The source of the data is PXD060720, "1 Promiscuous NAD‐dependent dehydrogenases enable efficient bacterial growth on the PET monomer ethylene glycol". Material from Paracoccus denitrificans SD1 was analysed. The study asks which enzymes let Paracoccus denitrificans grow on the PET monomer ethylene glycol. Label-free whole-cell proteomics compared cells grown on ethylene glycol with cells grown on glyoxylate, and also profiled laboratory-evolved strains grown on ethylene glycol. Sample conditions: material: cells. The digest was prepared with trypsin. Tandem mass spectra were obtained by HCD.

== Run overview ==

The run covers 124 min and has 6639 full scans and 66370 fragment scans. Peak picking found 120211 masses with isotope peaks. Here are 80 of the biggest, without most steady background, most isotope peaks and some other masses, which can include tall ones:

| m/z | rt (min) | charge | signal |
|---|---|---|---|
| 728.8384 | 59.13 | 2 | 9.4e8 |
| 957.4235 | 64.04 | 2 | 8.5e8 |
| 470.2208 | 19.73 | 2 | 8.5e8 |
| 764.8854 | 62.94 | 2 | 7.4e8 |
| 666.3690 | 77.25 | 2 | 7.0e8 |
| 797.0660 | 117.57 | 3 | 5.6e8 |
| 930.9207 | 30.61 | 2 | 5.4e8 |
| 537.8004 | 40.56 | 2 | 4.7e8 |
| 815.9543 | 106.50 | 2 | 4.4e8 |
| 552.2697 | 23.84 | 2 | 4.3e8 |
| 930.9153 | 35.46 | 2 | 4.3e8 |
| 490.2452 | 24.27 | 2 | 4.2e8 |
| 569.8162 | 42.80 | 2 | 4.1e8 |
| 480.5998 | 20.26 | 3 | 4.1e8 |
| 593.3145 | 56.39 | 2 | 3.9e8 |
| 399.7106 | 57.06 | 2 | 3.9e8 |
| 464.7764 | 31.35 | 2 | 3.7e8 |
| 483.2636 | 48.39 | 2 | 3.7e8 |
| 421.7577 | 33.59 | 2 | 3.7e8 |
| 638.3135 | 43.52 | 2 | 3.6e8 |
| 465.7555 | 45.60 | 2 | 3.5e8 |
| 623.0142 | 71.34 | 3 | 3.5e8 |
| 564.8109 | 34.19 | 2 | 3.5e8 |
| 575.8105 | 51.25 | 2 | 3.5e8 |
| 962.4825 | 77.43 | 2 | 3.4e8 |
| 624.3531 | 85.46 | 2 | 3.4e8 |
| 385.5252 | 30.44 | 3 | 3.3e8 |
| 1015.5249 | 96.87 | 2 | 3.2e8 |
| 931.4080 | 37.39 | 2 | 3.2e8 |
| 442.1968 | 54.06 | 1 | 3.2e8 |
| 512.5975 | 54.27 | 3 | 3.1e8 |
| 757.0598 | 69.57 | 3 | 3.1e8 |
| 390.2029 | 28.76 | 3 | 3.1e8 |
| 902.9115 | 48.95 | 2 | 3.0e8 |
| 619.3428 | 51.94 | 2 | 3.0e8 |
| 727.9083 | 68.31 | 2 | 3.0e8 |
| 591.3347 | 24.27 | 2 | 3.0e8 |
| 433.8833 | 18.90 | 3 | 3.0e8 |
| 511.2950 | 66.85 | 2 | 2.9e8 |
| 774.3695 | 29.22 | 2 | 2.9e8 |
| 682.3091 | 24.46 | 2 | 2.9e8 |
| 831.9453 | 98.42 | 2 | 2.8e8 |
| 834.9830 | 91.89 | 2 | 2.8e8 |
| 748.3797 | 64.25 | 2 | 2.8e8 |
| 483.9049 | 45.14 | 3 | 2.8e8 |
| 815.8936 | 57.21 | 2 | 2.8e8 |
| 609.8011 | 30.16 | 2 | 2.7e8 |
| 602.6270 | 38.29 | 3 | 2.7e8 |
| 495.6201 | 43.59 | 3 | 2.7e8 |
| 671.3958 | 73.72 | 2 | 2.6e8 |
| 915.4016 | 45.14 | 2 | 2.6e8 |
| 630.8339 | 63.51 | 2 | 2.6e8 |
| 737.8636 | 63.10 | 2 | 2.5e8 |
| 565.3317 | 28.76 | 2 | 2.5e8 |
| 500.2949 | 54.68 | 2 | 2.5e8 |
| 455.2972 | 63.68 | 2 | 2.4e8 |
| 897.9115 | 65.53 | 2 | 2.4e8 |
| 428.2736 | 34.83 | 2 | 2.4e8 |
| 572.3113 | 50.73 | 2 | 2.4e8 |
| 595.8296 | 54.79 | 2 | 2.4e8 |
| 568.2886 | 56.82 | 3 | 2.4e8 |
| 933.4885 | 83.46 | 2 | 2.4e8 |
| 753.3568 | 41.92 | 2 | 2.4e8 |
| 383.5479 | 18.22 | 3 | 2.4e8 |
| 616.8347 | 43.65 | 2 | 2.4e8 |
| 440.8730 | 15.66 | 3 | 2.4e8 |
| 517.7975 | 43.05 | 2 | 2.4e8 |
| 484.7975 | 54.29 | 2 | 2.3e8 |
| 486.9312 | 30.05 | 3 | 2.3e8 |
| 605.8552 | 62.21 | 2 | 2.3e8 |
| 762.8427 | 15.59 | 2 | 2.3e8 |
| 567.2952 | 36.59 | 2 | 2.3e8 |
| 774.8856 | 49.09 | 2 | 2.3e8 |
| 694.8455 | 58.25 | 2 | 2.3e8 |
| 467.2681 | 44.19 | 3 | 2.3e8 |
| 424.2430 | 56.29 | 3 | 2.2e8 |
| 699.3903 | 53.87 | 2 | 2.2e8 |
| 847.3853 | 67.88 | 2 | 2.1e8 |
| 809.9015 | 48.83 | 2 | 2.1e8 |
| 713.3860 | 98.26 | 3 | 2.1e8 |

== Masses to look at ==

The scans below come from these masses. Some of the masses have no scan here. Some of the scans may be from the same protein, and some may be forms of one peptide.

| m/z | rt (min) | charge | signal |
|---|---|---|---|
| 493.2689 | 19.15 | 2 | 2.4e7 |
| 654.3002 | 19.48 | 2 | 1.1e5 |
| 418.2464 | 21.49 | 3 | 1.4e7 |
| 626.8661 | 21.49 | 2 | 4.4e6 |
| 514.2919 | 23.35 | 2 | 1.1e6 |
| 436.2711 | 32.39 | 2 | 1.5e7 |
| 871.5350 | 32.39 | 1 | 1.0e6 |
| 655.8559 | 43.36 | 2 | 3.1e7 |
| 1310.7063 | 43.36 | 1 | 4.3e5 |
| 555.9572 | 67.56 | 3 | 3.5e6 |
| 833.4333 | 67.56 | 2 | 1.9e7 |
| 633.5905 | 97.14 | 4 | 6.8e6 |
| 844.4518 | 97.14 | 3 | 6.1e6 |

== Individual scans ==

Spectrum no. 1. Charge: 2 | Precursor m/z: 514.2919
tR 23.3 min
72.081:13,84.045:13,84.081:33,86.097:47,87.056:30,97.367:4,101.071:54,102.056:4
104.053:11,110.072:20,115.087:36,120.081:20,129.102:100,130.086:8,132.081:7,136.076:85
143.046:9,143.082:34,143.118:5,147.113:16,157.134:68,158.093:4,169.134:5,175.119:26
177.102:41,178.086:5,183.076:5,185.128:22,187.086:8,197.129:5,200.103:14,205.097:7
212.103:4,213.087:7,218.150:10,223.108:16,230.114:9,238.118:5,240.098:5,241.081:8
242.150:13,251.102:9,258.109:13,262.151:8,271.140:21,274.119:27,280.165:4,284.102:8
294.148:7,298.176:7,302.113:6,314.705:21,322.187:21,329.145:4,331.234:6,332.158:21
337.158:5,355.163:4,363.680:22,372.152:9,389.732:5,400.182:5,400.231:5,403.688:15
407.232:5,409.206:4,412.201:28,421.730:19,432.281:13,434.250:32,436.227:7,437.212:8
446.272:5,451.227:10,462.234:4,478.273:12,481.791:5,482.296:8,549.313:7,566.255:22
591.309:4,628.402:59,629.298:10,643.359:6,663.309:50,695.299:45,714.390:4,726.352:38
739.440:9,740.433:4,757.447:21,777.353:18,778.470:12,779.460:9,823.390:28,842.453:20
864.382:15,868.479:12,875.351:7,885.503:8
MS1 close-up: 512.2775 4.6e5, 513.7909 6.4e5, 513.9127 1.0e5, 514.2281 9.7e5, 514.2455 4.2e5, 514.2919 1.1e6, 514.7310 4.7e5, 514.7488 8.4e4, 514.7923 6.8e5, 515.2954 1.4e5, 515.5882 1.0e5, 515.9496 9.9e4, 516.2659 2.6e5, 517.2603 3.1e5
Candidates:
  AAQEPVTLAK | 99%
Protein: Poly(R)-hydroxyalkanoic acid synthase, class I (Pden_0958, A1B0M5)
Annotated peaks: 72.081 is V immonium, 84.045 is E-H2O immonium, 84.081 is K-NH3 immonium, 86.097 is L/I immonium, 101.071 is Q immonium, 102.056 is E immonium, 115.087 is a2, 129.102 is y1-H2O, 130.086 is y1-NH3, 143.082 is b2, 147.113 is y1, 218.150 is y2, 271.140 is b3, 280.165 is internal-PVT-H2O, 298.176 is internal-PVT, 314.705 is y6(2+), 329.145 is internal-AQE, 331.234 is y3, 355.163 is internal-QEP, 400.182 is b4, 432.281 is y4, 434.250 is y8-H2O(2+), 482.296 is internal-PVTLA, 628.402 is y6, 739.440 is y7-H2O, 757.447 is y7, 868.479 is y8-NH3, 885.503 is y8

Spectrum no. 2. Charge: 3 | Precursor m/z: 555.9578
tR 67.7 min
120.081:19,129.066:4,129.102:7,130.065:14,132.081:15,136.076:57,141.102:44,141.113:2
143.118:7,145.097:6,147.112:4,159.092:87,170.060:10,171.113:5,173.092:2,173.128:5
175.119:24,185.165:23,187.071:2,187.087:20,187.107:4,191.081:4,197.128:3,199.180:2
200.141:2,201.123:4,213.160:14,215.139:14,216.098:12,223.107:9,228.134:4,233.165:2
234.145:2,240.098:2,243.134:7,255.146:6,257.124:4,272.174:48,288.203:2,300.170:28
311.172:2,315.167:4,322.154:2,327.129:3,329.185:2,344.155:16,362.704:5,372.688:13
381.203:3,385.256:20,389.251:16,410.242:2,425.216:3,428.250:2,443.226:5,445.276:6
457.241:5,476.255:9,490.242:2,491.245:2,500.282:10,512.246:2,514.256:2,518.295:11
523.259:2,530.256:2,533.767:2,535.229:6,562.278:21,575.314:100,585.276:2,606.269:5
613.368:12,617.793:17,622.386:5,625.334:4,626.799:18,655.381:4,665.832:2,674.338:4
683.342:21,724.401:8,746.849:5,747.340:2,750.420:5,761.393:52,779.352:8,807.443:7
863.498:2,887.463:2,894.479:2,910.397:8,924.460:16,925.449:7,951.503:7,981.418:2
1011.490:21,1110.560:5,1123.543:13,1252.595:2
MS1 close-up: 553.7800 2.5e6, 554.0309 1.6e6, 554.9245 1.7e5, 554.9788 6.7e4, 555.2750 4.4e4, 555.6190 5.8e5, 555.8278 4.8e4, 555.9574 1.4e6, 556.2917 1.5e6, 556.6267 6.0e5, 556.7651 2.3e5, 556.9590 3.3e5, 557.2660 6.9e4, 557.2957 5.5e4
Candidates:
  VLSQQVSYWGETLR | 99%
Protein: Poly(R)-hydroxyalkanoic acid synthase, class I (Pden_0958, A1B0M5)
Annotated peaks: 136.076 is Y immonium, 159.092 is W immonium, 173.128 is internal-LS-CO, 175.119 is y1, 185.165 is a2, 187.071 is internal-GE, 187.107 is internal-VS, 197.128 is internal-TL-H2O, 200.141 is internal-QV-CO, 201.123 is internal-LS, 213.160 is b2, 215.139 is internal-TL, 216.098 is internal-SQ, 228.134 is internal-QV, 257.124 is internal-QQ, 288.203 is y2, 311.172 is internal-LSQ-H2O, 315.167 is internal-QVS, 329.185 is internal-LSQ, 344.155 is internal-SQQ, 372.688 is y6-NH3(2+), 381.203 is y6(2+), 389.251 is y3, 410.242 is b4-H2O, 428.250 is b4, 443.226 is internal-SQQV, 457.241 is internal-LSQQ, 500.282 is y4-H2O, 518.295 is y4, 575.314 is y5, 655.381 is b6, 724.401 is b7-H2O, 761.393 is y6, 887.463 is b8-H2O, 924.460 is y7, 1011.490 is y8, 1110.560 is y9

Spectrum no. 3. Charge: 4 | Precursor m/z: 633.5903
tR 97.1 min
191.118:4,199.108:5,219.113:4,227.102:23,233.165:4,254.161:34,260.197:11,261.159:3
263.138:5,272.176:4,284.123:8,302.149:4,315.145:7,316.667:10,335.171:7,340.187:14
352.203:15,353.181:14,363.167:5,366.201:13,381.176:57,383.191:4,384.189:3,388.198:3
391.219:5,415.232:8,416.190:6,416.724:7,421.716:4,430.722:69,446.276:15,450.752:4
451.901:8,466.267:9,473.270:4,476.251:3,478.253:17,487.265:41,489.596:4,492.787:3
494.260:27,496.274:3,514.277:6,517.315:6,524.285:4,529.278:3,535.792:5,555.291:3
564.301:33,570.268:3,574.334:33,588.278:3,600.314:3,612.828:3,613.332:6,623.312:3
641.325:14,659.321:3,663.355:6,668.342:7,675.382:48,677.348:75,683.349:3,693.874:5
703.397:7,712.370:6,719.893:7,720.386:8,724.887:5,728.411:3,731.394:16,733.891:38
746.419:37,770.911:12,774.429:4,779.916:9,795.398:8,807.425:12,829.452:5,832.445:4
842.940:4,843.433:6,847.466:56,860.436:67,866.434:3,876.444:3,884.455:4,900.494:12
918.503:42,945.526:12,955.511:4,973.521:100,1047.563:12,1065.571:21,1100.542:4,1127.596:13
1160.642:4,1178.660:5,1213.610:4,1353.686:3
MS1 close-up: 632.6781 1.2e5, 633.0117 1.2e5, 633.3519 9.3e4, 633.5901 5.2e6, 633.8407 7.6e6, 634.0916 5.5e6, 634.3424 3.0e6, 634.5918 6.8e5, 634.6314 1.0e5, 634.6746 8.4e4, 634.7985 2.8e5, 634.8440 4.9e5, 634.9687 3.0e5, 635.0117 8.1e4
Candidates:
  RPHSPGVELPGPELFATATGAWIK | 99%
Protein: Poly(R)-hydroxyalkanoic acid synthase, class I (Pden_0958, A1B0M5)
Annotated peaks: 191.118 is internal-FA-CO, 199.108 is internal-PE-CO, 219.113 is internal-FA, 227.102 is internal-PE, 233.165 is internal-LF-CO, 254.161 is b2, 260.197 is y2, 261.159 is internal-LF, 284.123 is internal-GPE, 315.145 is internal-GAW, 316.667 is b6(2+), 340.187 is internal-ELP, 366.201 is b7(2+), 381.176 is internal-PGPE, 383.191 is internal-PGVE, 391.219 is b3, 415.232 is y8-H2O(2+), 416.190 is internal-TGAW, 421.716 is b8-H2O(2+), 430.722 is b8(2+), 446.276 is y3, 450.752 is y9-H2O(2+), 451.901 is b13(3+), 478.253 is b4, 487.265 is b9(2+), 489.596 is b14(3+), 494.260 is internal-PGPEL, 496.274 is internal-PGVEL, 517.315 is y4, 524.285 is y10-H2O(2+), 535.792 is b10(2+), 555.291 is b11-H2O(2+), 564.301 is b11(2+), 574.334 is y5, 612.828 is b12(2+), 641.325 is internal-PGPELF, 668.342 is b13-H2O(2+), 675.382 is y6, 677.348 is b13(2+), 693.874 is y13-H2O(2+), 703.397 is a7, 724.887 is b14-H2O(2+), 728.411 is y7-H2O, 731.394 is b7, 733.891 is b14(2+), 746.419 is y7, 770.911 is y15-H2O(2+), 779.916 is y15(2+), 807.425 is b15(2+), 829.452 is y8-H2O, 832.445 is a8, 842.940 is b16(2+), 847.466 is y8, 860.436 is b8, 884.455 is b17-H2O(2+), 900.494 is y9-H2O, 918.503 is y9, 945.526 is a9, 955.511 is b9-H2O, 973.521 is b9, 1047.563 is y10-H2O, 1065.571 is y10, 1127.596 is b11, 1160.642 is y11-H2O, 1178.660 is y11, 1353.686 is b13

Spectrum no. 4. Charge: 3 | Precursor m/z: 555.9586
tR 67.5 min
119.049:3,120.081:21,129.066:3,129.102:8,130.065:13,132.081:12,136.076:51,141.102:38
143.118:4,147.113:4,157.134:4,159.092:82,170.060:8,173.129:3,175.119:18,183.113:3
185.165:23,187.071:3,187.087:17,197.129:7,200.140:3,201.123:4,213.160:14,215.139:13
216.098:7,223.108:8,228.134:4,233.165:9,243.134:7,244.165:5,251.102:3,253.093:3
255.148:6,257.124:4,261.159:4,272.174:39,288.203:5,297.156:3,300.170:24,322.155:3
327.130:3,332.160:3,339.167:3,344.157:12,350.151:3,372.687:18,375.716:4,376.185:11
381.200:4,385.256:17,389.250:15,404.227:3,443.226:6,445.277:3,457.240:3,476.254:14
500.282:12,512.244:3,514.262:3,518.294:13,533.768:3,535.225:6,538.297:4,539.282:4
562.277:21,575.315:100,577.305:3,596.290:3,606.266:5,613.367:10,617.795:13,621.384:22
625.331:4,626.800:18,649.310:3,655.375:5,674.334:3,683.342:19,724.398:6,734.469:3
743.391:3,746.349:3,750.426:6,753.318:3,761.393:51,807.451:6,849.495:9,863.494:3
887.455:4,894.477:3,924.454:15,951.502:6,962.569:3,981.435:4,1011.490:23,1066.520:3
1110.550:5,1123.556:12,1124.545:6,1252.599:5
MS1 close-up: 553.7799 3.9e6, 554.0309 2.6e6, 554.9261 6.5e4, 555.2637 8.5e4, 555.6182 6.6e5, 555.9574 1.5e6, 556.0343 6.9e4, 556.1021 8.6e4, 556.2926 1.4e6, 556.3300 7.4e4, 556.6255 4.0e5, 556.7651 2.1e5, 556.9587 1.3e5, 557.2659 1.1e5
Same precursor as scan 2 and at about the same time. Shared peaks include scan 2's y3, y4, y5, y6, y6(2+), y7, y8 and y9.
Candidates:
  VLSQQVSYWGETLR | 99%
Protein: Poly(R)-hydroxyalkanoic acid synthase, class I (Pden_0958, A1B0M5)
Annotated peaks: 136.076 is Y immonium, 159.092 is W immonium, 173.129 is internal-LS-CO, 175.119 is y1, 183.113 is internal-LS-H2O, 185.165 is a2, 187.071 is internal-GE, 197.129 is internal-TL-H2O, 200.140 is internal-QV-CO, 201.123 is internal-LS, 213.160 is b2, 215.139 is internal-TL, 216.098 is internal-SQ, 223.108 is internal-SY-CO, 228.134 is internal-QV, 251.102 is internal-SY, 257.124 is internal-QQ, 288.203 is y2, 322.155 is internal-YW-CO, 344.157 is internal-SQQ, 350.151 is internal-YW, 372.687 is y6-NH3(2+), 381.200 is y6(2+), 389.250 is y3, 443.226 is internal-SQQV, 457.240 is internal-LSQQ, 500.282 is y4-H2O, 518.294 is y4, 538.297 is b5-H2O, 539.282 is b5-NH3, 575.315 is y5, 655.375 is b6, 724.398 is b7-H2O, 761.393 is y6, 887.455 is b8-H2O, 924.454 is y7, 1011.490 is y8, 1110.550 is y9

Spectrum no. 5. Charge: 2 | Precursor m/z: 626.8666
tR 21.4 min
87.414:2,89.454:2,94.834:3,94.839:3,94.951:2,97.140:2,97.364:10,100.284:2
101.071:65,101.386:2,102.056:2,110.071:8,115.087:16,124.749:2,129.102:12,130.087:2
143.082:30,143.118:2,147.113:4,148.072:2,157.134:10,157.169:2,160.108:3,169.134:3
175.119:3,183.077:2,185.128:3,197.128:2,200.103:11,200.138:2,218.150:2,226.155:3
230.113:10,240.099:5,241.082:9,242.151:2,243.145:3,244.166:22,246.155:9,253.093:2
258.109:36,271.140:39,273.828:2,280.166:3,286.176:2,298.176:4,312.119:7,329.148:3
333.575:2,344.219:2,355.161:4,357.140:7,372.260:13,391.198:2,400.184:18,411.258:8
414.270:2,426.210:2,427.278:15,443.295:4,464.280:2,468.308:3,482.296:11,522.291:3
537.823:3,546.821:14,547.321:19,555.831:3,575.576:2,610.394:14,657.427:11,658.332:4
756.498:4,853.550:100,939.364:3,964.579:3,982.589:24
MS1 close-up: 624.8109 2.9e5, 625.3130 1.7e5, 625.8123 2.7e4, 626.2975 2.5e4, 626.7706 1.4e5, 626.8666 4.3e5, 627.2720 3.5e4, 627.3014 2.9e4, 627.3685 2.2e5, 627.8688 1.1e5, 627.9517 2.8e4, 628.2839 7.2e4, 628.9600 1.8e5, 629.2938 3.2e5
Compared with scan 1, this peptide measures about 225.15 Da heavier. Shared peaks include that scan's b2, b3, b4 and y1. Shifted by that mass, divided by the ion's charge: scan 1's y2 to 443.295 (y4 here), y4 to 657.427 (y6 here), y6 to 853.550 (y8 here), y6(2+) to 427.278 (y8(2+) here), y7 to 982.589 (y9 here).
Candidates:
  AAQEPVTLAKPK | 99%
Protein: Poly(R)-hydroxyalkanoic acid synthase, class I (Pden_0958, A1B0M5)
Annotated peaks: 101.071 is Q immonium, 102.056 is E immonium, 115.087 is a2, 129.102 is y1-H2O, 130.087 is y1-NH3, 143.082 is b2, 147.113 is y1, 157.134 is internal-LA-CO, 169.134 is internal-PV-CO, 185.128 is internal-LA, 197.128 is internal-PV, 200.103 is internal-AQ, 200.138 is internal-AK, 226.155 is y2-H2O, 230.113 is internal-QE-CO, 240.099 is internal-QE-H2O, 243.145 is a3, 244.166 is y2, 258.109 is internal-QE, 271.140 is b3, 280.166 is internal-PVT-H2O, 286.176 is internal-TLA, 298.176 is internal-PVT, 329.148 is internal-AQE, 355.161 is internal-QEP, 372.260 is y3, 400.184 is b4, 411.258 is internal-PVTL, 414.270 is internal-TLAK, 427.278 is y8(2+), 443.295 is y4, 482.296 is internal-PVTLA, 546.821 is y10-H2O(2+), 547.321 is y10-NH3(2+), 555.831 is y10(2+), 610.394 is internal-PVTLAK, 657.427 is y6, 756.498 is y7, 853.550 is y8, 964.579 is y9-H2O, 982.589 is y9

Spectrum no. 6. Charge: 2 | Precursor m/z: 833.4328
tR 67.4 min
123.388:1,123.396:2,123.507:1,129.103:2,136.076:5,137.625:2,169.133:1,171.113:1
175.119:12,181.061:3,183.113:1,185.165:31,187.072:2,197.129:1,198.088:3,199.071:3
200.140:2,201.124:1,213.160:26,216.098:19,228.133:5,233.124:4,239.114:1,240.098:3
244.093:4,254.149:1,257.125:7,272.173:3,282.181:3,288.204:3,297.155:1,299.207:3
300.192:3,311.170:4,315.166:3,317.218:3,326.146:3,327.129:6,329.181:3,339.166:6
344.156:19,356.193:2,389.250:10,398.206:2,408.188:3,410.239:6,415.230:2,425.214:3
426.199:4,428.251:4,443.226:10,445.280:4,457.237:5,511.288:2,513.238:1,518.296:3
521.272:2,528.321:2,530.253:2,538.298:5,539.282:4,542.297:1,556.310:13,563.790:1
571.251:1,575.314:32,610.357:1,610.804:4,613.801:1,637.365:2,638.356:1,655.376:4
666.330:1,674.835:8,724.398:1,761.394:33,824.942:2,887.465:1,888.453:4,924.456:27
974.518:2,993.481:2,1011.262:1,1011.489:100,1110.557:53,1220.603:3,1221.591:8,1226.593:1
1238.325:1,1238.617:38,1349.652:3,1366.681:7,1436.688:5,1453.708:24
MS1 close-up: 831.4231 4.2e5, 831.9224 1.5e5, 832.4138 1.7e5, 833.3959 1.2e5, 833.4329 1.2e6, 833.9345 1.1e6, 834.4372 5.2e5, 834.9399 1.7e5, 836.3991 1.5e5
Same neutral mass as scan 2, in a different charge state and at about the same time. Shared peaks include scan 2's y2, y3, y4, y5, y6, y7, y8 and y9.
Candidates:
  VLSQQVSYWGETLR | 99%
Protein: Poly(R)-hydroxyalkanoic acid synthase, class I (Pden_0958, A1B0M5)
Annotated peaks: 136.076 is Y immonium, 175.119 is y1, 183.113 is internal-LS-H2O, 185.165 is a2, 187.072 is internal-GE, 198.088 is internal-SQ-H2O, 200.140 is internal-QV-CO, 201.124 is internal-LS, 213.160 is b2, 216.098 is internal-SQ, 228.133 is internal-QV, 257.125 is internal-QQ, 282.181 is b3-H2O, 288.204 is y2, 297.155 is internal-QVS-H2O, 300.192 is b3, 311.170 is internal-LSQ-H2O, 315.166 is internal-QVS, 326.146 is internal-SQQ-H2O, 329.181 is internal-LSQ, 344.156 is internal-SQQ, 356.193 is internal-QQV, 389.250 is y3, 410.239 is b4-H2O, 428.251 is b4, 443.226 is internal-SQQV, 457.237 is internal-LSQQ, 518.296 is y4, 538.298 is b5-H2O, 539.282 is b5-NH3, 556.310 is b5, 575.314 is y5, 610.804 is y10-H2O(2+), 637.365 is b6-H2O, 638.356 is b6-NH3, 655.376 is b6, 674.835 is y11-H2O(2+), 724.398 is b7-H2O, 761.394 is y6, 887.465 is b8-H2O, 888.453 is b8-NH3, 924.456 is y7, 993.481 is y8-H2O, 1011.489 is y8, 1110.557 is y9, 1220.603 is y10-H2O, 1221.591 is y10-NH3, 1238.617 is y10, 1349.652 is y11-NH3, 1366.681 is y11, 1436.688 is y12-NH3, 1453.708 is y12

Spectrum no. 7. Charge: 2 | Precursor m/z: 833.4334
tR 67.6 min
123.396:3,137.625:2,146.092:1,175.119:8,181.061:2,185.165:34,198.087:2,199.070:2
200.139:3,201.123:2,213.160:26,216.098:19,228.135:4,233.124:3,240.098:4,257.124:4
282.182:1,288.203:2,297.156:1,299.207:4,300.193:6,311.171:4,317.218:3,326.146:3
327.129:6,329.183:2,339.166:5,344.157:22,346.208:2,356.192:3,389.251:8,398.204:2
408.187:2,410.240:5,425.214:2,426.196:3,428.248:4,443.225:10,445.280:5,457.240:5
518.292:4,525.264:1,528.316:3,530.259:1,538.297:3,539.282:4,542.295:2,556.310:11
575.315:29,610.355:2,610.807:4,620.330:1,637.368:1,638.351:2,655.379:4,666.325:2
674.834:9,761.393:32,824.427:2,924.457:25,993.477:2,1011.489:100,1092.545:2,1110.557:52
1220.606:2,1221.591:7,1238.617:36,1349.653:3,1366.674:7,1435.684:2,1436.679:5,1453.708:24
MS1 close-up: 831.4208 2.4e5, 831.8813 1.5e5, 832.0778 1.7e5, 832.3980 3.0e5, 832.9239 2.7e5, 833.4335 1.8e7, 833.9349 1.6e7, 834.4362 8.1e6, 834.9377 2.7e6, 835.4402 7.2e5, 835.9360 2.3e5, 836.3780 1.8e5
Same neutral mass as scan 2, at another charge and at about the same time. Shared peaks include that scan's y2, y3, y4, y5, y6, y7, y8 and y9.
Candidates:
  VLSQQVSYWGETLR | 99%
Protein: Poly(R)-hydroxyalkanoic acid synthase, class I (Pden_0958, A1B0M5)
Annotated peaks: 175.119 is y1, 185.165 is a2, 198.087 is internal-SQ-H2O, 200.139 is internal-QV-CO, 201.123 is internal-LS, 213.160 is b2, 216.098 is internal-SQ, 228.135 is internal-QV, 257.124 is internal-QQ, 282.182 is b3-H2O, 288.203 is y2, 300.193 is b3, 311.171 is internal-LSQ-H2O, 326.146 is internal-SQQ-H2O, 329.183 is internal-LSQ, 344.157 is internal-SQQ, 356.192 is internal-QQV, 389.251 is y3, 410.240 is b4-H2O, 428.248 is b4, 443.225 is internal-SQQV, 457.240 is internal-LSQQ, 518.292 is y4, 528.316 is a5, 538.297 is b5-H2O, 539.282 is b5-NH3, 556.310 is b5, 575.315 is y5, 610.807 is y10-H2O(2+), 637.368 is b6-H2O, 638.351 is b6-NH3, 655.379 is b6, 674.834 is y11-H2O(2+), 761.393 is y6, 824.427 is p-H2O(2+), 924.457 is y7, 993.477 is y8-H2O, 1011.489 is y8, 1092.545 is y9-H2O, 1110.557 is y9, 1220.606 is y10-H2O, 1221.591 is y10-NH3, 1238.617 is y10, 1349.653 is y11-NH3, 1366.674 is y11, 1435.684 is y12-H2O, 1436.679 is y12-NH3, 1453.708 is y12

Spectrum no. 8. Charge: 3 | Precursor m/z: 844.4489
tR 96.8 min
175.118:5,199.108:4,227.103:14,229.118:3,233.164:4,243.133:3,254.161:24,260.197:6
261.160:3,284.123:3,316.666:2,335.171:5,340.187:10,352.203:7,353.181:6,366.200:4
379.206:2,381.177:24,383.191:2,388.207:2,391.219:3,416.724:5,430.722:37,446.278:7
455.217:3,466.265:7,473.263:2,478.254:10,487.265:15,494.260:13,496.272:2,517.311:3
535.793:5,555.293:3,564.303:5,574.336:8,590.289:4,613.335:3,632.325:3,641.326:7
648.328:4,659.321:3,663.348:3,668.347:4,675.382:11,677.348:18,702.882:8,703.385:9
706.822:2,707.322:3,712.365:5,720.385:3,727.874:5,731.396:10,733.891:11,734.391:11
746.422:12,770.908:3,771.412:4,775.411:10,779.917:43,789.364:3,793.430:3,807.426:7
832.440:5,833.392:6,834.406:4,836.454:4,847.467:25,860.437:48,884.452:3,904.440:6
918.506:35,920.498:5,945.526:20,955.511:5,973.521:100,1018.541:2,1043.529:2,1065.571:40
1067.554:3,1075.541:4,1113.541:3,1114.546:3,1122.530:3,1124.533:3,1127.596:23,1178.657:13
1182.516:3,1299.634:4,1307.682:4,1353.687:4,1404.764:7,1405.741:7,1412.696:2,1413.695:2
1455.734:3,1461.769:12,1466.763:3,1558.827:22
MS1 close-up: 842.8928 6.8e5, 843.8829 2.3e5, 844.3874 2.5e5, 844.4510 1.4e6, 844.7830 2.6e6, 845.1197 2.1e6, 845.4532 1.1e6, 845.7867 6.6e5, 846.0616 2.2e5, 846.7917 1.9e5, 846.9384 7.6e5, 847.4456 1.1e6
Same neutral mass as scan 3, at another charge and at about the same time. Recurring here: that scan's y5, y6, y7, y8, y9, y10, y11 and y15(2+).
Candidates:
  RPHSPGVELPGPELFATATGAWIK | 99%
Protein: Poly(R)-hydroxyalkanoic acid synthase, class I (Pden_0958, A1B0M5)
Annotated peaks: 199.108 is internal-PE-CO, 227.103 is internal-PE, 229.118 is internal-VE, 233.164 is internal-LF-CO, 243.133 is internal-EL, 254.161 is b2, 260.197 is y2, 261.160 is internal-LF, 284.123 is internal-GPE, 316.666 is b6(2+), 340.187 is internal-ELP, 366.200 is b7(2+), 381.177 is internal-PGPE, 383.191 is internal-PGVE, 391.219 is b3, 430.722 is b8(2+), 446.278 is y3, 478.254 is b4, 487.265 is b9(2+), 494.260 is internal-PGPEL, 517.311 is y4, 535.793 is b10(2+), 555.293 is b11-H2O(2+), 564.303 is b11(2+), 574.336 is y5, 632.325 is b6, 641.326 is internal-PGPELF, 668.347 is b13-H2O(2+), 675.382 is y6, 677.348 is b13(2+), 702.882 is y13(2+), 703.385 is y13(2+) 13C, 731.396 is b7, 733.891 is b14(2+), 734.391 is b14(2+) 13C, 746.422 is y7, 770.908 is y15-H2O(2+), 771.412 is y15-NH3(2+), 779.917 is y15(2+), 807.426 is b15(2+), 832.440 is a8, 836.454 is y16(2+), 847.467 is y8, 860.437 is b8, 884.452 is b17-H2O(2+), 918.506 is y9, 945.526 is a9, 955.511 is b9-H2O, 973.521 is b9, 1018.541 is y20-H2O(2+), 1043.529 is b21(2+), 1065.571 is y10, 1127.596 is b11, 1178.657 is y11, 1353.687 is b13, 1404.764 is y13, 1461.769 is y14, 1466.763 is b14, 1558.827 is y15

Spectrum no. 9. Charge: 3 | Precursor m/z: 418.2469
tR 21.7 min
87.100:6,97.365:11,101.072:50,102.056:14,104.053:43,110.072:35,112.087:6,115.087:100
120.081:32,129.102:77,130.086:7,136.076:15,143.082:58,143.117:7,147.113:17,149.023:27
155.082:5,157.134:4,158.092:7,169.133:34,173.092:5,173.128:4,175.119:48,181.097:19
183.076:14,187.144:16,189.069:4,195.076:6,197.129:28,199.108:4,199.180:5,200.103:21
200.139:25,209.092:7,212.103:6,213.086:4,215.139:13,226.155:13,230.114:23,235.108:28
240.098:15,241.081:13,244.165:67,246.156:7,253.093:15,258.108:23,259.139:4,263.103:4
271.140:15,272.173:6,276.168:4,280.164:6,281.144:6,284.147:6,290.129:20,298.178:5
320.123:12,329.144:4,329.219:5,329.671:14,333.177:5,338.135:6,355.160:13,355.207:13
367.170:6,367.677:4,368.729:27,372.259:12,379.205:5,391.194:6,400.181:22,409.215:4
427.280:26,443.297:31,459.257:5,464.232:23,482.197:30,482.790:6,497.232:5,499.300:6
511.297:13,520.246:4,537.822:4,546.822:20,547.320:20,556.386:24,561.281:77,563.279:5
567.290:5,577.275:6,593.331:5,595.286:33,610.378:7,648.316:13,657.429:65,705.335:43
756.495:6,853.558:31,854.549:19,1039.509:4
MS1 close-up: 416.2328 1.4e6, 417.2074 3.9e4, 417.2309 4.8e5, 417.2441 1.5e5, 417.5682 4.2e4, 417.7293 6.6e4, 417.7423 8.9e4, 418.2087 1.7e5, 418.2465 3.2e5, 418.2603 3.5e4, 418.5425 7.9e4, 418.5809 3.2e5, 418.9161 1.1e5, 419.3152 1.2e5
The same neutral mass as scan 5, in a different charge state and at about the same time. Shared peaks include scan 5's y1, y2, y3, y4, y6, y7, y8 and y8(2+).
Candidates:
  AAQEPVTLAKPK | 99%
Protein: Poly(R)-hydroxyalkanoic acid synthase, class I (Pden_0958, A1B0M5)
Annotated peaks: 101.072 is Q immonium, 102.056 is E immonium, 115.087 is a2, 129.102 is y1-H2O, 130.086 is y1-NH3, 143.082 is b2, 147.113 is y1, 226.155 is y2-H2O, 244.165 is y2, 271.140 is b3, 280.164 is internal-PVT-H2O, 298.178 is internal-PVT, 329.144 is internal-AQE, 329.219 is y6(2+), 355.160 is internal-QEP, 372.259 is y3, 400.181 is b4, 427.280 is y8(2+), 443.297 is y4, 482.790 is y9-H2O(2+), 497.232 is b5, 546.822 is y10-H2O(2+), 547.320 is y10-NH3(2+), 556.386 is y5, 657.429 is y6, 756.495 is y7, 853.558 is y8

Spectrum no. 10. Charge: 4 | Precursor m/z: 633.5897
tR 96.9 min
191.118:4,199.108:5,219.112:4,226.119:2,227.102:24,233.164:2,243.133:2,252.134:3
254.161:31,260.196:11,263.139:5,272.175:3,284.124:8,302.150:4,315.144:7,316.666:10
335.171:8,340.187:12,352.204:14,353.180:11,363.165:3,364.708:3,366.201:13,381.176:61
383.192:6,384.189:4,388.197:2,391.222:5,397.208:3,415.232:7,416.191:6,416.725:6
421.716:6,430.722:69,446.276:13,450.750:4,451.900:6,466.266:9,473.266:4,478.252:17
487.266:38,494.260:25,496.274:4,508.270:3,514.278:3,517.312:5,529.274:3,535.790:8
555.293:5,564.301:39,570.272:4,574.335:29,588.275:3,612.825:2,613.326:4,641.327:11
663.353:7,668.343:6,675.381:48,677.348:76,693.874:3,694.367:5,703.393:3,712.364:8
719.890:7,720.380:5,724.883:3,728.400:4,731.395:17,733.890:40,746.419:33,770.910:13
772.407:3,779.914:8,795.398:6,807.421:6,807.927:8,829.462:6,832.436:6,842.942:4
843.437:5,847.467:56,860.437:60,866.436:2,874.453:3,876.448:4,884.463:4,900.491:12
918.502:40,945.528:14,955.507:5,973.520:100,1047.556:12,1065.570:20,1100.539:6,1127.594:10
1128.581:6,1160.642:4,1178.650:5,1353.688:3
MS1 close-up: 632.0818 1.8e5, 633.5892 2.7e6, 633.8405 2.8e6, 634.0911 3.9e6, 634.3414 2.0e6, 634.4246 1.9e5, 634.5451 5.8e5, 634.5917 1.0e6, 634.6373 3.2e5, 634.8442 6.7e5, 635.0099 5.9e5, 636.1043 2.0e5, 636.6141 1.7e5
The same precursor as scan 3 and at about the same time. The peaks in common include scan 3's y5, y6, y7, y8, y9, y10, y11 and y15(2+).
Candidates:
  RPHSPGVELPGPELFATATGAWIK | 99%
Protein: Poly(R)-hydroxyalkanoic acid synthase, class I (Pden_0958, A1B0M5)
Annotated peaks: 191.118 is internal-FA-CO, 199.108 is internal-PE-CO, 219.112 is internal-FA, 227.102 is internal-PE, 243.133 is internal-EL, 252.134 is internal-PGP, 254.161 is b2, 260.196 is y2, 284.124 is internal-GPE, 315.144 is internal-GAW, 316.666 is b6(2+), 340.187 is internal-ELP, 364.708 is y7-H2O(2+), 366.201 is b7(2+), 381.176 is internal-PGPE, 383.192 is internal-PGVE, 391.222 is b3, 397.208 is internal-ELPG, 415.232 is y8-H2O(2+), 416.191 is internal-TGAW, 421.716 is b8-H2O(2+), 430.722 is b8(2+), 446.276 is y3, 450.750 is y9-H2O(2+), 451.900 is b13(3+), 478.252 is b4, 487.266 is b9(2+), 494.260 is internal-PGPEL, 496.274 is internal-PGVEL, 517.312 is y4, 535.790 is b10(2+), 555.293 is b11-H2O(2+), 564.301 is b11(2+), 574.335 is y5, 612.825 is b12(2+), 641.327 is internal-PGPELF, 668.343 is b13-H2O(2+), 675.381 is y6, 677.348 is b13(2+), 693.874 is y13-H2O(2+), 694.367 is y13-NH3(2+), 724.883 is b14-H2O(2+), 731.395 is b7, 733.890 is b14(2+), 746.419 is y7, 770.910 is y15-H2O(2+), 779.914 is y15(2+), 807.421 is b15(2+), 807.927 is b15(2+) 13C, 829.462 is y8-H2O, 832.436 is a8, 842.942 is b16(2+), 843.437 is b16(2+) 13C, 847.467 is y8, 860.437 is b8, 884.463 is b17-H2O(2+), 900.491 is y9-H2O, 918.502 is y9, 945.528 is a9, 955.507 is b9-H2O, 973.520 is b9, 1047.556 is y10-H2O, 1065.570 is y10, 1127.594 is b11, 1160.642 is y11-H2O, 1178.650 is y11, 1353.688 is b13

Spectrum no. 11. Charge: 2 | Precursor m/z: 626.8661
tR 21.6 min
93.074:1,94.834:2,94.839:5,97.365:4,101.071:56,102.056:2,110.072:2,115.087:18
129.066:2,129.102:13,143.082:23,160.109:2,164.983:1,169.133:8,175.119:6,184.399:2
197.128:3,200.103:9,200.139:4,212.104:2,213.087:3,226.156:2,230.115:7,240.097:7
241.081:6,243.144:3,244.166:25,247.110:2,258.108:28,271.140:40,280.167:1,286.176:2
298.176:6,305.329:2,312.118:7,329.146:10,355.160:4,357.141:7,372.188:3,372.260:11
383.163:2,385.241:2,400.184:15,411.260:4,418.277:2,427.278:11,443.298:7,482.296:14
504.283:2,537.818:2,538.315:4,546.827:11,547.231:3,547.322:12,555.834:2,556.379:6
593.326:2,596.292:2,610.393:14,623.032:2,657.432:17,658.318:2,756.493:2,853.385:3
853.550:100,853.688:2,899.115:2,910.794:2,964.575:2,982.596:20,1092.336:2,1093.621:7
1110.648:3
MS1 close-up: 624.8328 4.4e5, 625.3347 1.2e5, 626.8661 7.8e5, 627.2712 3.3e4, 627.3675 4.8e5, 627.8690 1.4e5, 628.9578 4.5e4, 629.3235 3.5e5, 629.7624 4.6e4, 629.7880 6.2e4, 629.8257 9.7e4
Same precursor as scan 5 and at about the same time. Recurring here: that scan's y3, y4, y6, y7, y8, y8(2+), y9 and y10(2+).
Candidates:
  AAQEPVTLAKPK | 99%
Protein: Poly(R)-hydroxyalkanoic acid synthase, class I (Pden_0958, A1B0M5)
Annotated peaks: 101.071 is Q immonium, 102.056 is E immonium, 115.087 is a2, 129.102 is y1-H2O, 143.082 is b2, 169.133 is internal-PV-CO, 197.128 is internal-PV, 200.103 is internal-AQ, 200.139 is internal-AK, 226.156 is y2-H2O, 230.115 is internal-QE-CO, 240.097 is internal-QE-H2O, 243.144 is a3, 244.166 is y2, 258.108 is internal-QE, 271.140 is b3, 280.167 is internal-PVT-H2O, 286.176 is internal-TLA, 298.176 is internal-PVT, 329.146 is internal-AQE, 355.160 is internal-QEP, 372.188 is a4, 372.260 is y3, 383.163 is b4-NH3, 400.184 is b4, 411.260 is internal-PVTL, 418.277 is y8-H2O(2+), 427.278 is y8(2+), 443.298 is y4, 482.296 is internal-PVTLA, 546.827 is y10-H2O(2+), 547.322 is y10-NH3(2+), 555.834 is y10(2+), 556.379 is y5, 610.393 is internal-PVTLAK, 657.432 is y6, 756.493 is y7, 853.550 is y8, 964.575 is y9-H2O, 982.596 is y9, 1093.621 is y10-NH3, 1110.648 is y10

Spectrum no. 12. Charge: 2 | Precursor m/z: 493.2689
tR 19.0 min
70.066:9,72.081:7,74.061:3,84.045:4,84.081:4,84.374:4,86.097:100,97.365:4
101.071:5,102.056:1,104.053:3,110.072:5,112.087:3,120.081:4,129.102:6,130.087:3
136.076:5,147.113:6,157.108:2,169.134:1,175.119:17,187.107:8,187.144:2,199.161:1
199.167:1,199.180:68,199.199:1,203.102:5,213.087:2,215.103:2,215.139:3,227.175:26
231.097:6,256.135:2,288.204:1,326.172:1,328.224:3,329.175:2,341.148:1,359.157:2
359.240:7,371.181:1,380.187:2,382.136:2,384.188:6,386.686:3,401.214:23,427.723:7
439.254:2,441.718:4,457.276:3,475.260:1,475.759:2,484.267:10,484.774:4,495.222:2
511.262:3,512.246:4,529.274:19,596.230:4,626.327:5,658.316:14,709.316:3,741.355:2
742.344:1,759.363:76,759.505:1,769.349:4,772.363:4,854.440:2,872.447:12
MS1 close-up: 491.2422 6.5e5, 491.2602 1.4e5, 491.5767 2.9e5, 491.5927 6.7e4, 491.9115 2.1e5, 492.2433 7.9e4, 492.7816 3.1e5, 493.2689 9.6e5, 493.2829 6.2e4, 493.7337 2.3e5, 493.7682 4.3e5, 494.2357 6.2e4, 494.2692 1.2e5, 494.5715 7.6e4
Candidates:
  LLTEQPER | 99%
Protein: Poly(R)-hydroxyalkanoic acid synthase, class I (Pden_0958, A1B0M5)
Annotated peaks: 70.066 is P immonium, 74.061 is T immonium, 84.045 is E-H2O immonium, 86.097 is L/I immonium, 101.071 is Q immonium, 102.056 is E immonium, 112.087 is R-NH3 immonium, 157.108 is y1-H2O, 175.119 is y1, 187.144 is internal-LT-CO, 199.180 is a2, 203.102 is internal-TE-CO, 213.087 is internal-TE-H2O, 215.139 is internal-LT, 227.175 is b2, 231.097 is internal-TE, 256.135 is y4-H2O(2+), 328.224 is b3, 341.148 is internal-TEQ-H2O, 359.157 is internal-TEQ, 371.181 is y6-H2O(2+), 380.187 is y6(2+), 384.188 is y3-NH3, 401.214 is y3, 427.723 is y7-H2O(2+), 439.254 is b4-H2O, 484.267 is p-H2O(2+), 511.262 is y4-H2O, 512.246 is y4-NH3, 529.274 is y4, 658.316 is y5, 741.355 is y6-H2O, 742.344 is y6-NH3, 759.363 is y6, 854.440 is y7-H2O, 872.447 is y7

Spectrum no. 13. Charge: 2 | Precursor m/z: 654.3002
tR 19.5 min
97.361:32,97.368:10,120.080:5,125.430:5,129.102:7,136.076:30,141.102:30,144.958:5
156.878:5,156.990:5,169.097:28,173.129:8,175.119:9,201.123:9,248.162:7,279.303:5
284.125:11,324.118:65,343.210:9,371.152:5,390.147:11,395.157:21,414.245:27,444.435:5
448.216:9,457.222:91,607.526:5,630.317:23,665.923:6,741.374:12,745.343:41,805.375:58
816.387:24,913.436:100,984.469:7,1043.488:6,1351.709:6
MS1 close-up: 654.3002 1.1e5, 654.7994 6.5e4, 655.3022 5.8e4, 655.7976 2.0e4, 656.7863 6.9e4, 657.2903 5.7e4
Candidates:
  (pyro)-QDPAPADSEAPAR | 90%
Protein: Poly(R)-hydroxyalkanoic acid synthase, class I (Pden_0958, A1B0M5)
Annotated peaks: 141.102 is internal-PA-CO, 169.097 is internal-PA, 175.119 is y1, 284.125 is internal-DPA, 324.118 is b3, 343.210 is y3, 395.157 is b4, 414.245 is y4, 448.216 is y9-H2O(2+), 457.222 is y9(2+), 630.317 is y6, 745.343 is y7, 816.387 is y8, 913.436 is y9, 984.469 is y10

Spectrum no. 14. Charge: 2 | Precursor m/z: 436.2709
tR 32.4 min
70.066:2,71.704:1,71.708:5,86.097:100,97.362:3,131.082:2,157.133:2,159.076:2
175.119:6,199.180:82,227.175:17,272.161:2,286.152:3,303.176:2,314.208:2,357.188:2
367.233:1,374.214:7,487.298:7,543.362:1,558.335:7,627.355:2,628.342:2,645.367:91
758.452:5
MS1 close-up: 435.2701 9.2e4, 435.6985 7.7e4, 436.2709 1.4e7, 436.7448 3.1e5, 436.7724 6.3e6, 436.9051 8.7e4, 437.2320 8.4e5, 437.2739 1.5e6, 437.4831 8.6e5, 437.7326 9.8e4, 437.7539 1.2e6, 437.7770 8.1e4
Candidates:
  LISALAQR | 99%
Protein: Poly(R)-hydroxyalkanoic acid synthase, class I (Pden_0958, A1B0M5)
Annotated peaks: 86.097 is L/I immonium, 131.082 is internal-SA-CO, 159.076 is internal-SA, 175.119 is y1, 199.180 is a2, 227.175 is b2, 272.161 is internal-ISA, 286.152 is y2-NH3, 303.176 is y2, 314.208 is b3, 357.188 is y3-NH3, 367.233 is b4-H2O, 374.214 is y3, 487.298 is y4, 558.335 is y5, 627.355 is y6-H2O, 628.342 is y6-NH3, 645.367 is y6, 758.452 is y7

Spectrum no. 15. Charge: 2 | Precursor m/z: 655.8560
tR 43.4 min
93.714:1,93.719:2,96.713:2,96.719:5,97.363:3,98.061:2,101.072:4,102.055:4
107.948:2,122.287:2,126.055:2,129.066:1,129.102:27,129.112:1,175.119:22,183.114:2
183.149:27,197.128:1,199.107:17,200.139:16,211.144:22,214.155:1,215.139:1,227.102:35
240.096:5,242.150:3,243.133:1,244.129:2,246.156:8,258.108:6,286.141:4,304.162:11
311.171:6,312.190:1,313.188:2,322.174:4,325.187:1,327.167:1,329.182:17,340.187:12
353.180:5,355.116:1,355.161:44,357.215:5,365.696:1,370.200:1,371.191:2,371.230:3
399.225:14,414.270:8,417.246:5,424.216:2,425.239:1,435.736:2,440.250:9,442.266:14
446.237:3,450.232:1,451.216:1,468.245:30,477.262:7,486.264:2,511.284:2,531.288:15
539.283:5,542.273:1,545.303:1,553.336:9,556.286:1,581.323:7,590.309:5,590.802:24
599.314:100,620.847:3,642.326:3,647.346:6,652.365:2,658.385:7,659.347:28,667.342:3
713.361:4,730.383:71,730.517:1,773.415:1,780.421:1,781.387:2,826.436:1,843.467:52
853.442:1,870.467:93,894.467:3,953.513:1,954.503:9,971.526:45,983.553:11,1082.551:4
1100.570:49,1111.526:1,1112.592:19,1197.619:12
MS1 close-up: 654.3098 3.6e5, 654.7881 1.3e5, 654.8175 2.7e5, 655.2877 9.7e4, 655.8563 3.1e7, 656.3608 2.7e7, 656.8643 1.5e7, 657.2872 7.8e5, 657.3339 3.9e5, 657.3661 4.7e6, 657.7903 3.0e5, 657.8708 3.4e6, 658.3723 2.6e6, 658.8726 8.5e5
Candidates:
  LPEQLAQNIER | 99%
Protein: Poly(R)-hydroxyalkanoic acid synthase, class I (Pden_0958, A1B0M5)
Annotated peaks: 101.072 is Q immonium, 102.055 is E immonium, 129.112 is R immonium, 175.119 is y1, 183.149 is a2, 199.107 is internal-PE-CO, 211.144 is b2, 214.155 is internal-QL-CO, 215.139 is internal-IE-CO, 227.102 is internal-PE, 240.096 is internal-EQ-H2O, 242.150 is internal-QL, 243.133 is internal-IE, 258.108 is internal-EQ, 304.162 is y2, 312.190 is a3, 313.188 is internal-QLA, 322.174 is b3-H2O, 340.187 is b3, 353.180 is internal-EQL-H2O, 355.161 is internal-PEQ, 365.696 is y6(2+), 371.191 is internal-EQL, 417.246 is y3, 440.250 is a4, 450.232 is b4-H2O, 451.216 is b4-NH3, 468.245 is b4, 477.262 is y8-H2O(2+), 486.264 is y8(2+), 531.288 is y4, 539.283 is internal-PEQLA, 542.273 is y9-NH3(2+), 553.336 is a5, 581.323 is b5, 590.309 is y10-H2O(2+), 590.802 is y10-NH3(2+), 599.314 is y10(2+), 642.326 is y5-NH3, 647.346 is p-NH3(2+), 652.365 is b6, 659.347 is y5, 667.342 is internal-PEQLAQ, 713.361 is y6-NH3, 730.383 is y6, 780.421 is b7, 826.436 is y7-NH3, 843.467 is y7, 894.467 is b8, 953.513 is y8-H2O, 954.503 is y8-NH3, 971.526 is y8, 1082.551 is y9-H2O, 1100.570 is y9, 1197.619 is y10
Probable co-eluting peptide: AKEIPDLVAEAR, 2+, precursor 656.36. Ions: 200.139 is b2, 246.156 is y2, 329.182 is b3, 442.266 is b4, 446.237 is y4, 545.303 is y5, 658.385 is y6, 773.415 is y7, 870.467 is y8, 983.553 is y9, 1112.592 is y10

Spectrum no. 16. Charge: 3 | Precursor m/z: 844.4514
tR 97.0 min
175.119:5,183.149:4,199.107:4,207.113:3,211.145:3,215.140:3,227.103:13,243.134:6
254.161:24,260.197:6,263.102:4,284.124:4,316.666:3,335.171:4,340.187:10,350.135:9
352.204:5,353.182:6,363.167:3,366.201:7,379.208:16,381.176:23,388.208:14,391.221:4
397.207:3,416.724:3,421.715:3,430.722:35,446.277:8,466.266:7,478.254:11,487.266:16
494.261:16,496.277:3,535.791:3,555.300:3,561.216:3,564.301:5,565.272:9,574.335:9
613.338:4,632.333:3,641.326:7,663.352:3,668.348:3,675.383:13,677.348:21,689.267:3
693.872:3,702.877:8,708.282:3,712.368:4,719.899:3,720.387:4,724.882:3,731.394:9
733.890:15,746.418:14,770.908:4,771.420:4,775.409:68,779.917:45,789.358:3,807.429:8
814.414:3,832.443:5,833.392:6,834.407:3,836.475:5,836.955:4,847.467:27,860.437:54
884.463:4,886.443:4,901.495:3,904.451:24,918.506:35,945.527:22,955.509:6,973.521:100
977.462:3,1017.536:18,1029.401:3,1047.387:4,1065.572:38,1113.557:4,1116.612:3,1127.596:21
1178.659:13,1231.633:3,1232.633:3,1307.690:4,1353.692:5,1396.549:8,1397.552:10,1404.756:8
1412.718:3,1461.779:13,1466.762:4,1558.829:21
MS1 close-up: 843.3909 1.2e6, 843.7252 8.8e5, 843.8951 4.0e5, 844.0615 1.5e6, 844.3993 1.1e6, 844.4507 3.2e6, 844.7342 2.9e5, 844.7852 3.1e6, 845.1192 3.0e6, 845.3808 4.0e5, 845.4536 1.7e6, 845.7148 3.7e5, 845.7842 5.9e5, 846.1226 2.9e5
The same neutral mass as scan 3, in a different charge state and at about the same time. Shared peaks include that scan's y5, y6, y7, y8, y9, y10, y11 and y15(2+).
Candidates:
  RPHSPGVELPGPELFATATGAWIK | 99%
Protein: Poly(R)-hydroxyalkanoic acid synthase, class I (Pden_0958, A1B0M5)
Annotated peaks: 183.149 is internal-LP-CO, 199.107 is internal-PE-CO, 211.145 is internal-LP, 215.140 is internal-EL-CO, 227.103 is internal-PE, 243.134 is internal-EL, 254.161 is b2, 260.197 is y2, 284.124 is internal-GPE, 316.666 is b6(2+), 340.187 is internal-ELP, 366.201 is b7(2+), 381.176 is internal-PGPE, 391.221 is b3, 397.207 is internal-ELPG, 421.715 is b8-H2O(2+), 430.722 is b8(2+), 446.277 is y3, 478.254 is b4, 487.266 is b9(2+), 494.261 is internal-PGPEL, 496.277 is internal-PGVEL, 535.791 is b10(2+), 555.300 is b11-H2O(2+), 564.301 is b11(2+), 574.335 is y5, 632.333 is b6, 641.326 is internal-PGPELF, 668.348 is b13-H2O(2+), 675.383 is y6, 677.348 is b13(2+), 693.872 is y13-H2O(2+), 702.877 is y13(2+), 724.882 is b14-H2O(2+), 731.394 is b7, 733.890 is b14(2+), 746.418 is y7, 770.908 is y15-H2O(2+), 779.917 is y15(2+), 807.429 is b15(2+), 832.443 is a8, 847.467 is y8, 860.437 is b8, 884.463 is b17-H2O(2+), 918.506 is y9, 945.527 is a9, 955.509 is b9-H2O, 973.521 is b9, 1065.572 is y10, 1127.596 is b11, 1178.659 is y11, 1307.690 is y12, 1353.692 is b13, 1404.756 is y13, 1461.779 is y14, 1466.762 is b14, 1558.829 is y15

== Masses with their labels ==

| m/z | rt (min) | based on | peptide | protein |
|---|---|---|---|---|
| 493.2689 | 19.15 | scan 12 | LLTEQPER | Poly(R)-hydroxyalkanoic acid synthase, class I (A1B0M5) |
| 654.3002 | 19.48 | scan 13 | (pyro)-QDPAPADSEAPAR | Poly(R)-hydroxyalkanoic acid synthase, class I (A1B0M5) |
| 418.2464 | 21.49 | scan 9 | AAQEPVTLAKPK | Poly(R)-hydroxyalkanoic acid synthase, class I (A1B0M5) |
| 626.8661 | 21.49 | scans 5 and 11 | AAQEPVTLAKPK | Poly(R)-hydroxyalkanoic acid synthase, class I (A1B0M5) |
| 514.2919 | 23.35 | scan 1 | AAQEPVTLAK | Poly(R)-hydroxyalkanoic acid synthase, class I (A1B0M5) |
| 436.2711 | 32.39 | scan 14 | LISALAQR | Poly(R)-hydroxyalkanoic acid synthase, class I (A1B0M5) |
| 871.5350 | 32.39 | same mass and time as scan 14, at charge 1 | LISALAQR | Poly(R)-hydroxyalkanoic acid synthase, class I (A1B0M5) |
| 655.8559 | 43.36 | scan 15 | LPEQLAQNIER | Poly(R)-hydroxyalkanoic acid synthase, class I (A1B0M5) |
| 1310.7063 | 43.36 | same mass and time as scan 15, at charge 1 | LPEQLAQNIER | Poly(R)-hydroxyalkanoic acid synthase, class I (A1B0M5) |
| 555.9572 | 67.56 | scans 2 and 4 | VLSQQVSYWGETLR | Poly(R)-hydroxyalkanoic acid synthase, class I (A1B0M5) |
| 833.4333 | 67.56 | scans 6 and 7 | VLSQQVSYWGETLR | Poly(R)-hydroxyalkanoic acid synthase, class I (A1B0M5) |
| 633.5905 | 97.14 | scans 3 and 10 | RPHSPGVELPGPELFATATGAWIK | Poly(R)-hydroxyalkanoic acid synthase, class I (A1B0M5) |
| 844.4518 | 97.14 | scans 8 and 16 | RPHSPGVELPGPELFATATGAWIK | Poly(R)-hydroxyalkanoic acid synthase, class I (A1B0M5) |

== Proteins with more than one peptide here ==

- Scans 1, 2, 3, 4, 5, 6, 7, 8, 9, 10, 11, 12, 13, 14, 15 and 16: 8 peptides of Poly(R)-hydroxyalkanoic acid synthase, class I (Pden_0958, A1B0M5). These scans cover residues 39-51, 63-74, 193-203 and 211-264 of its 773 residues.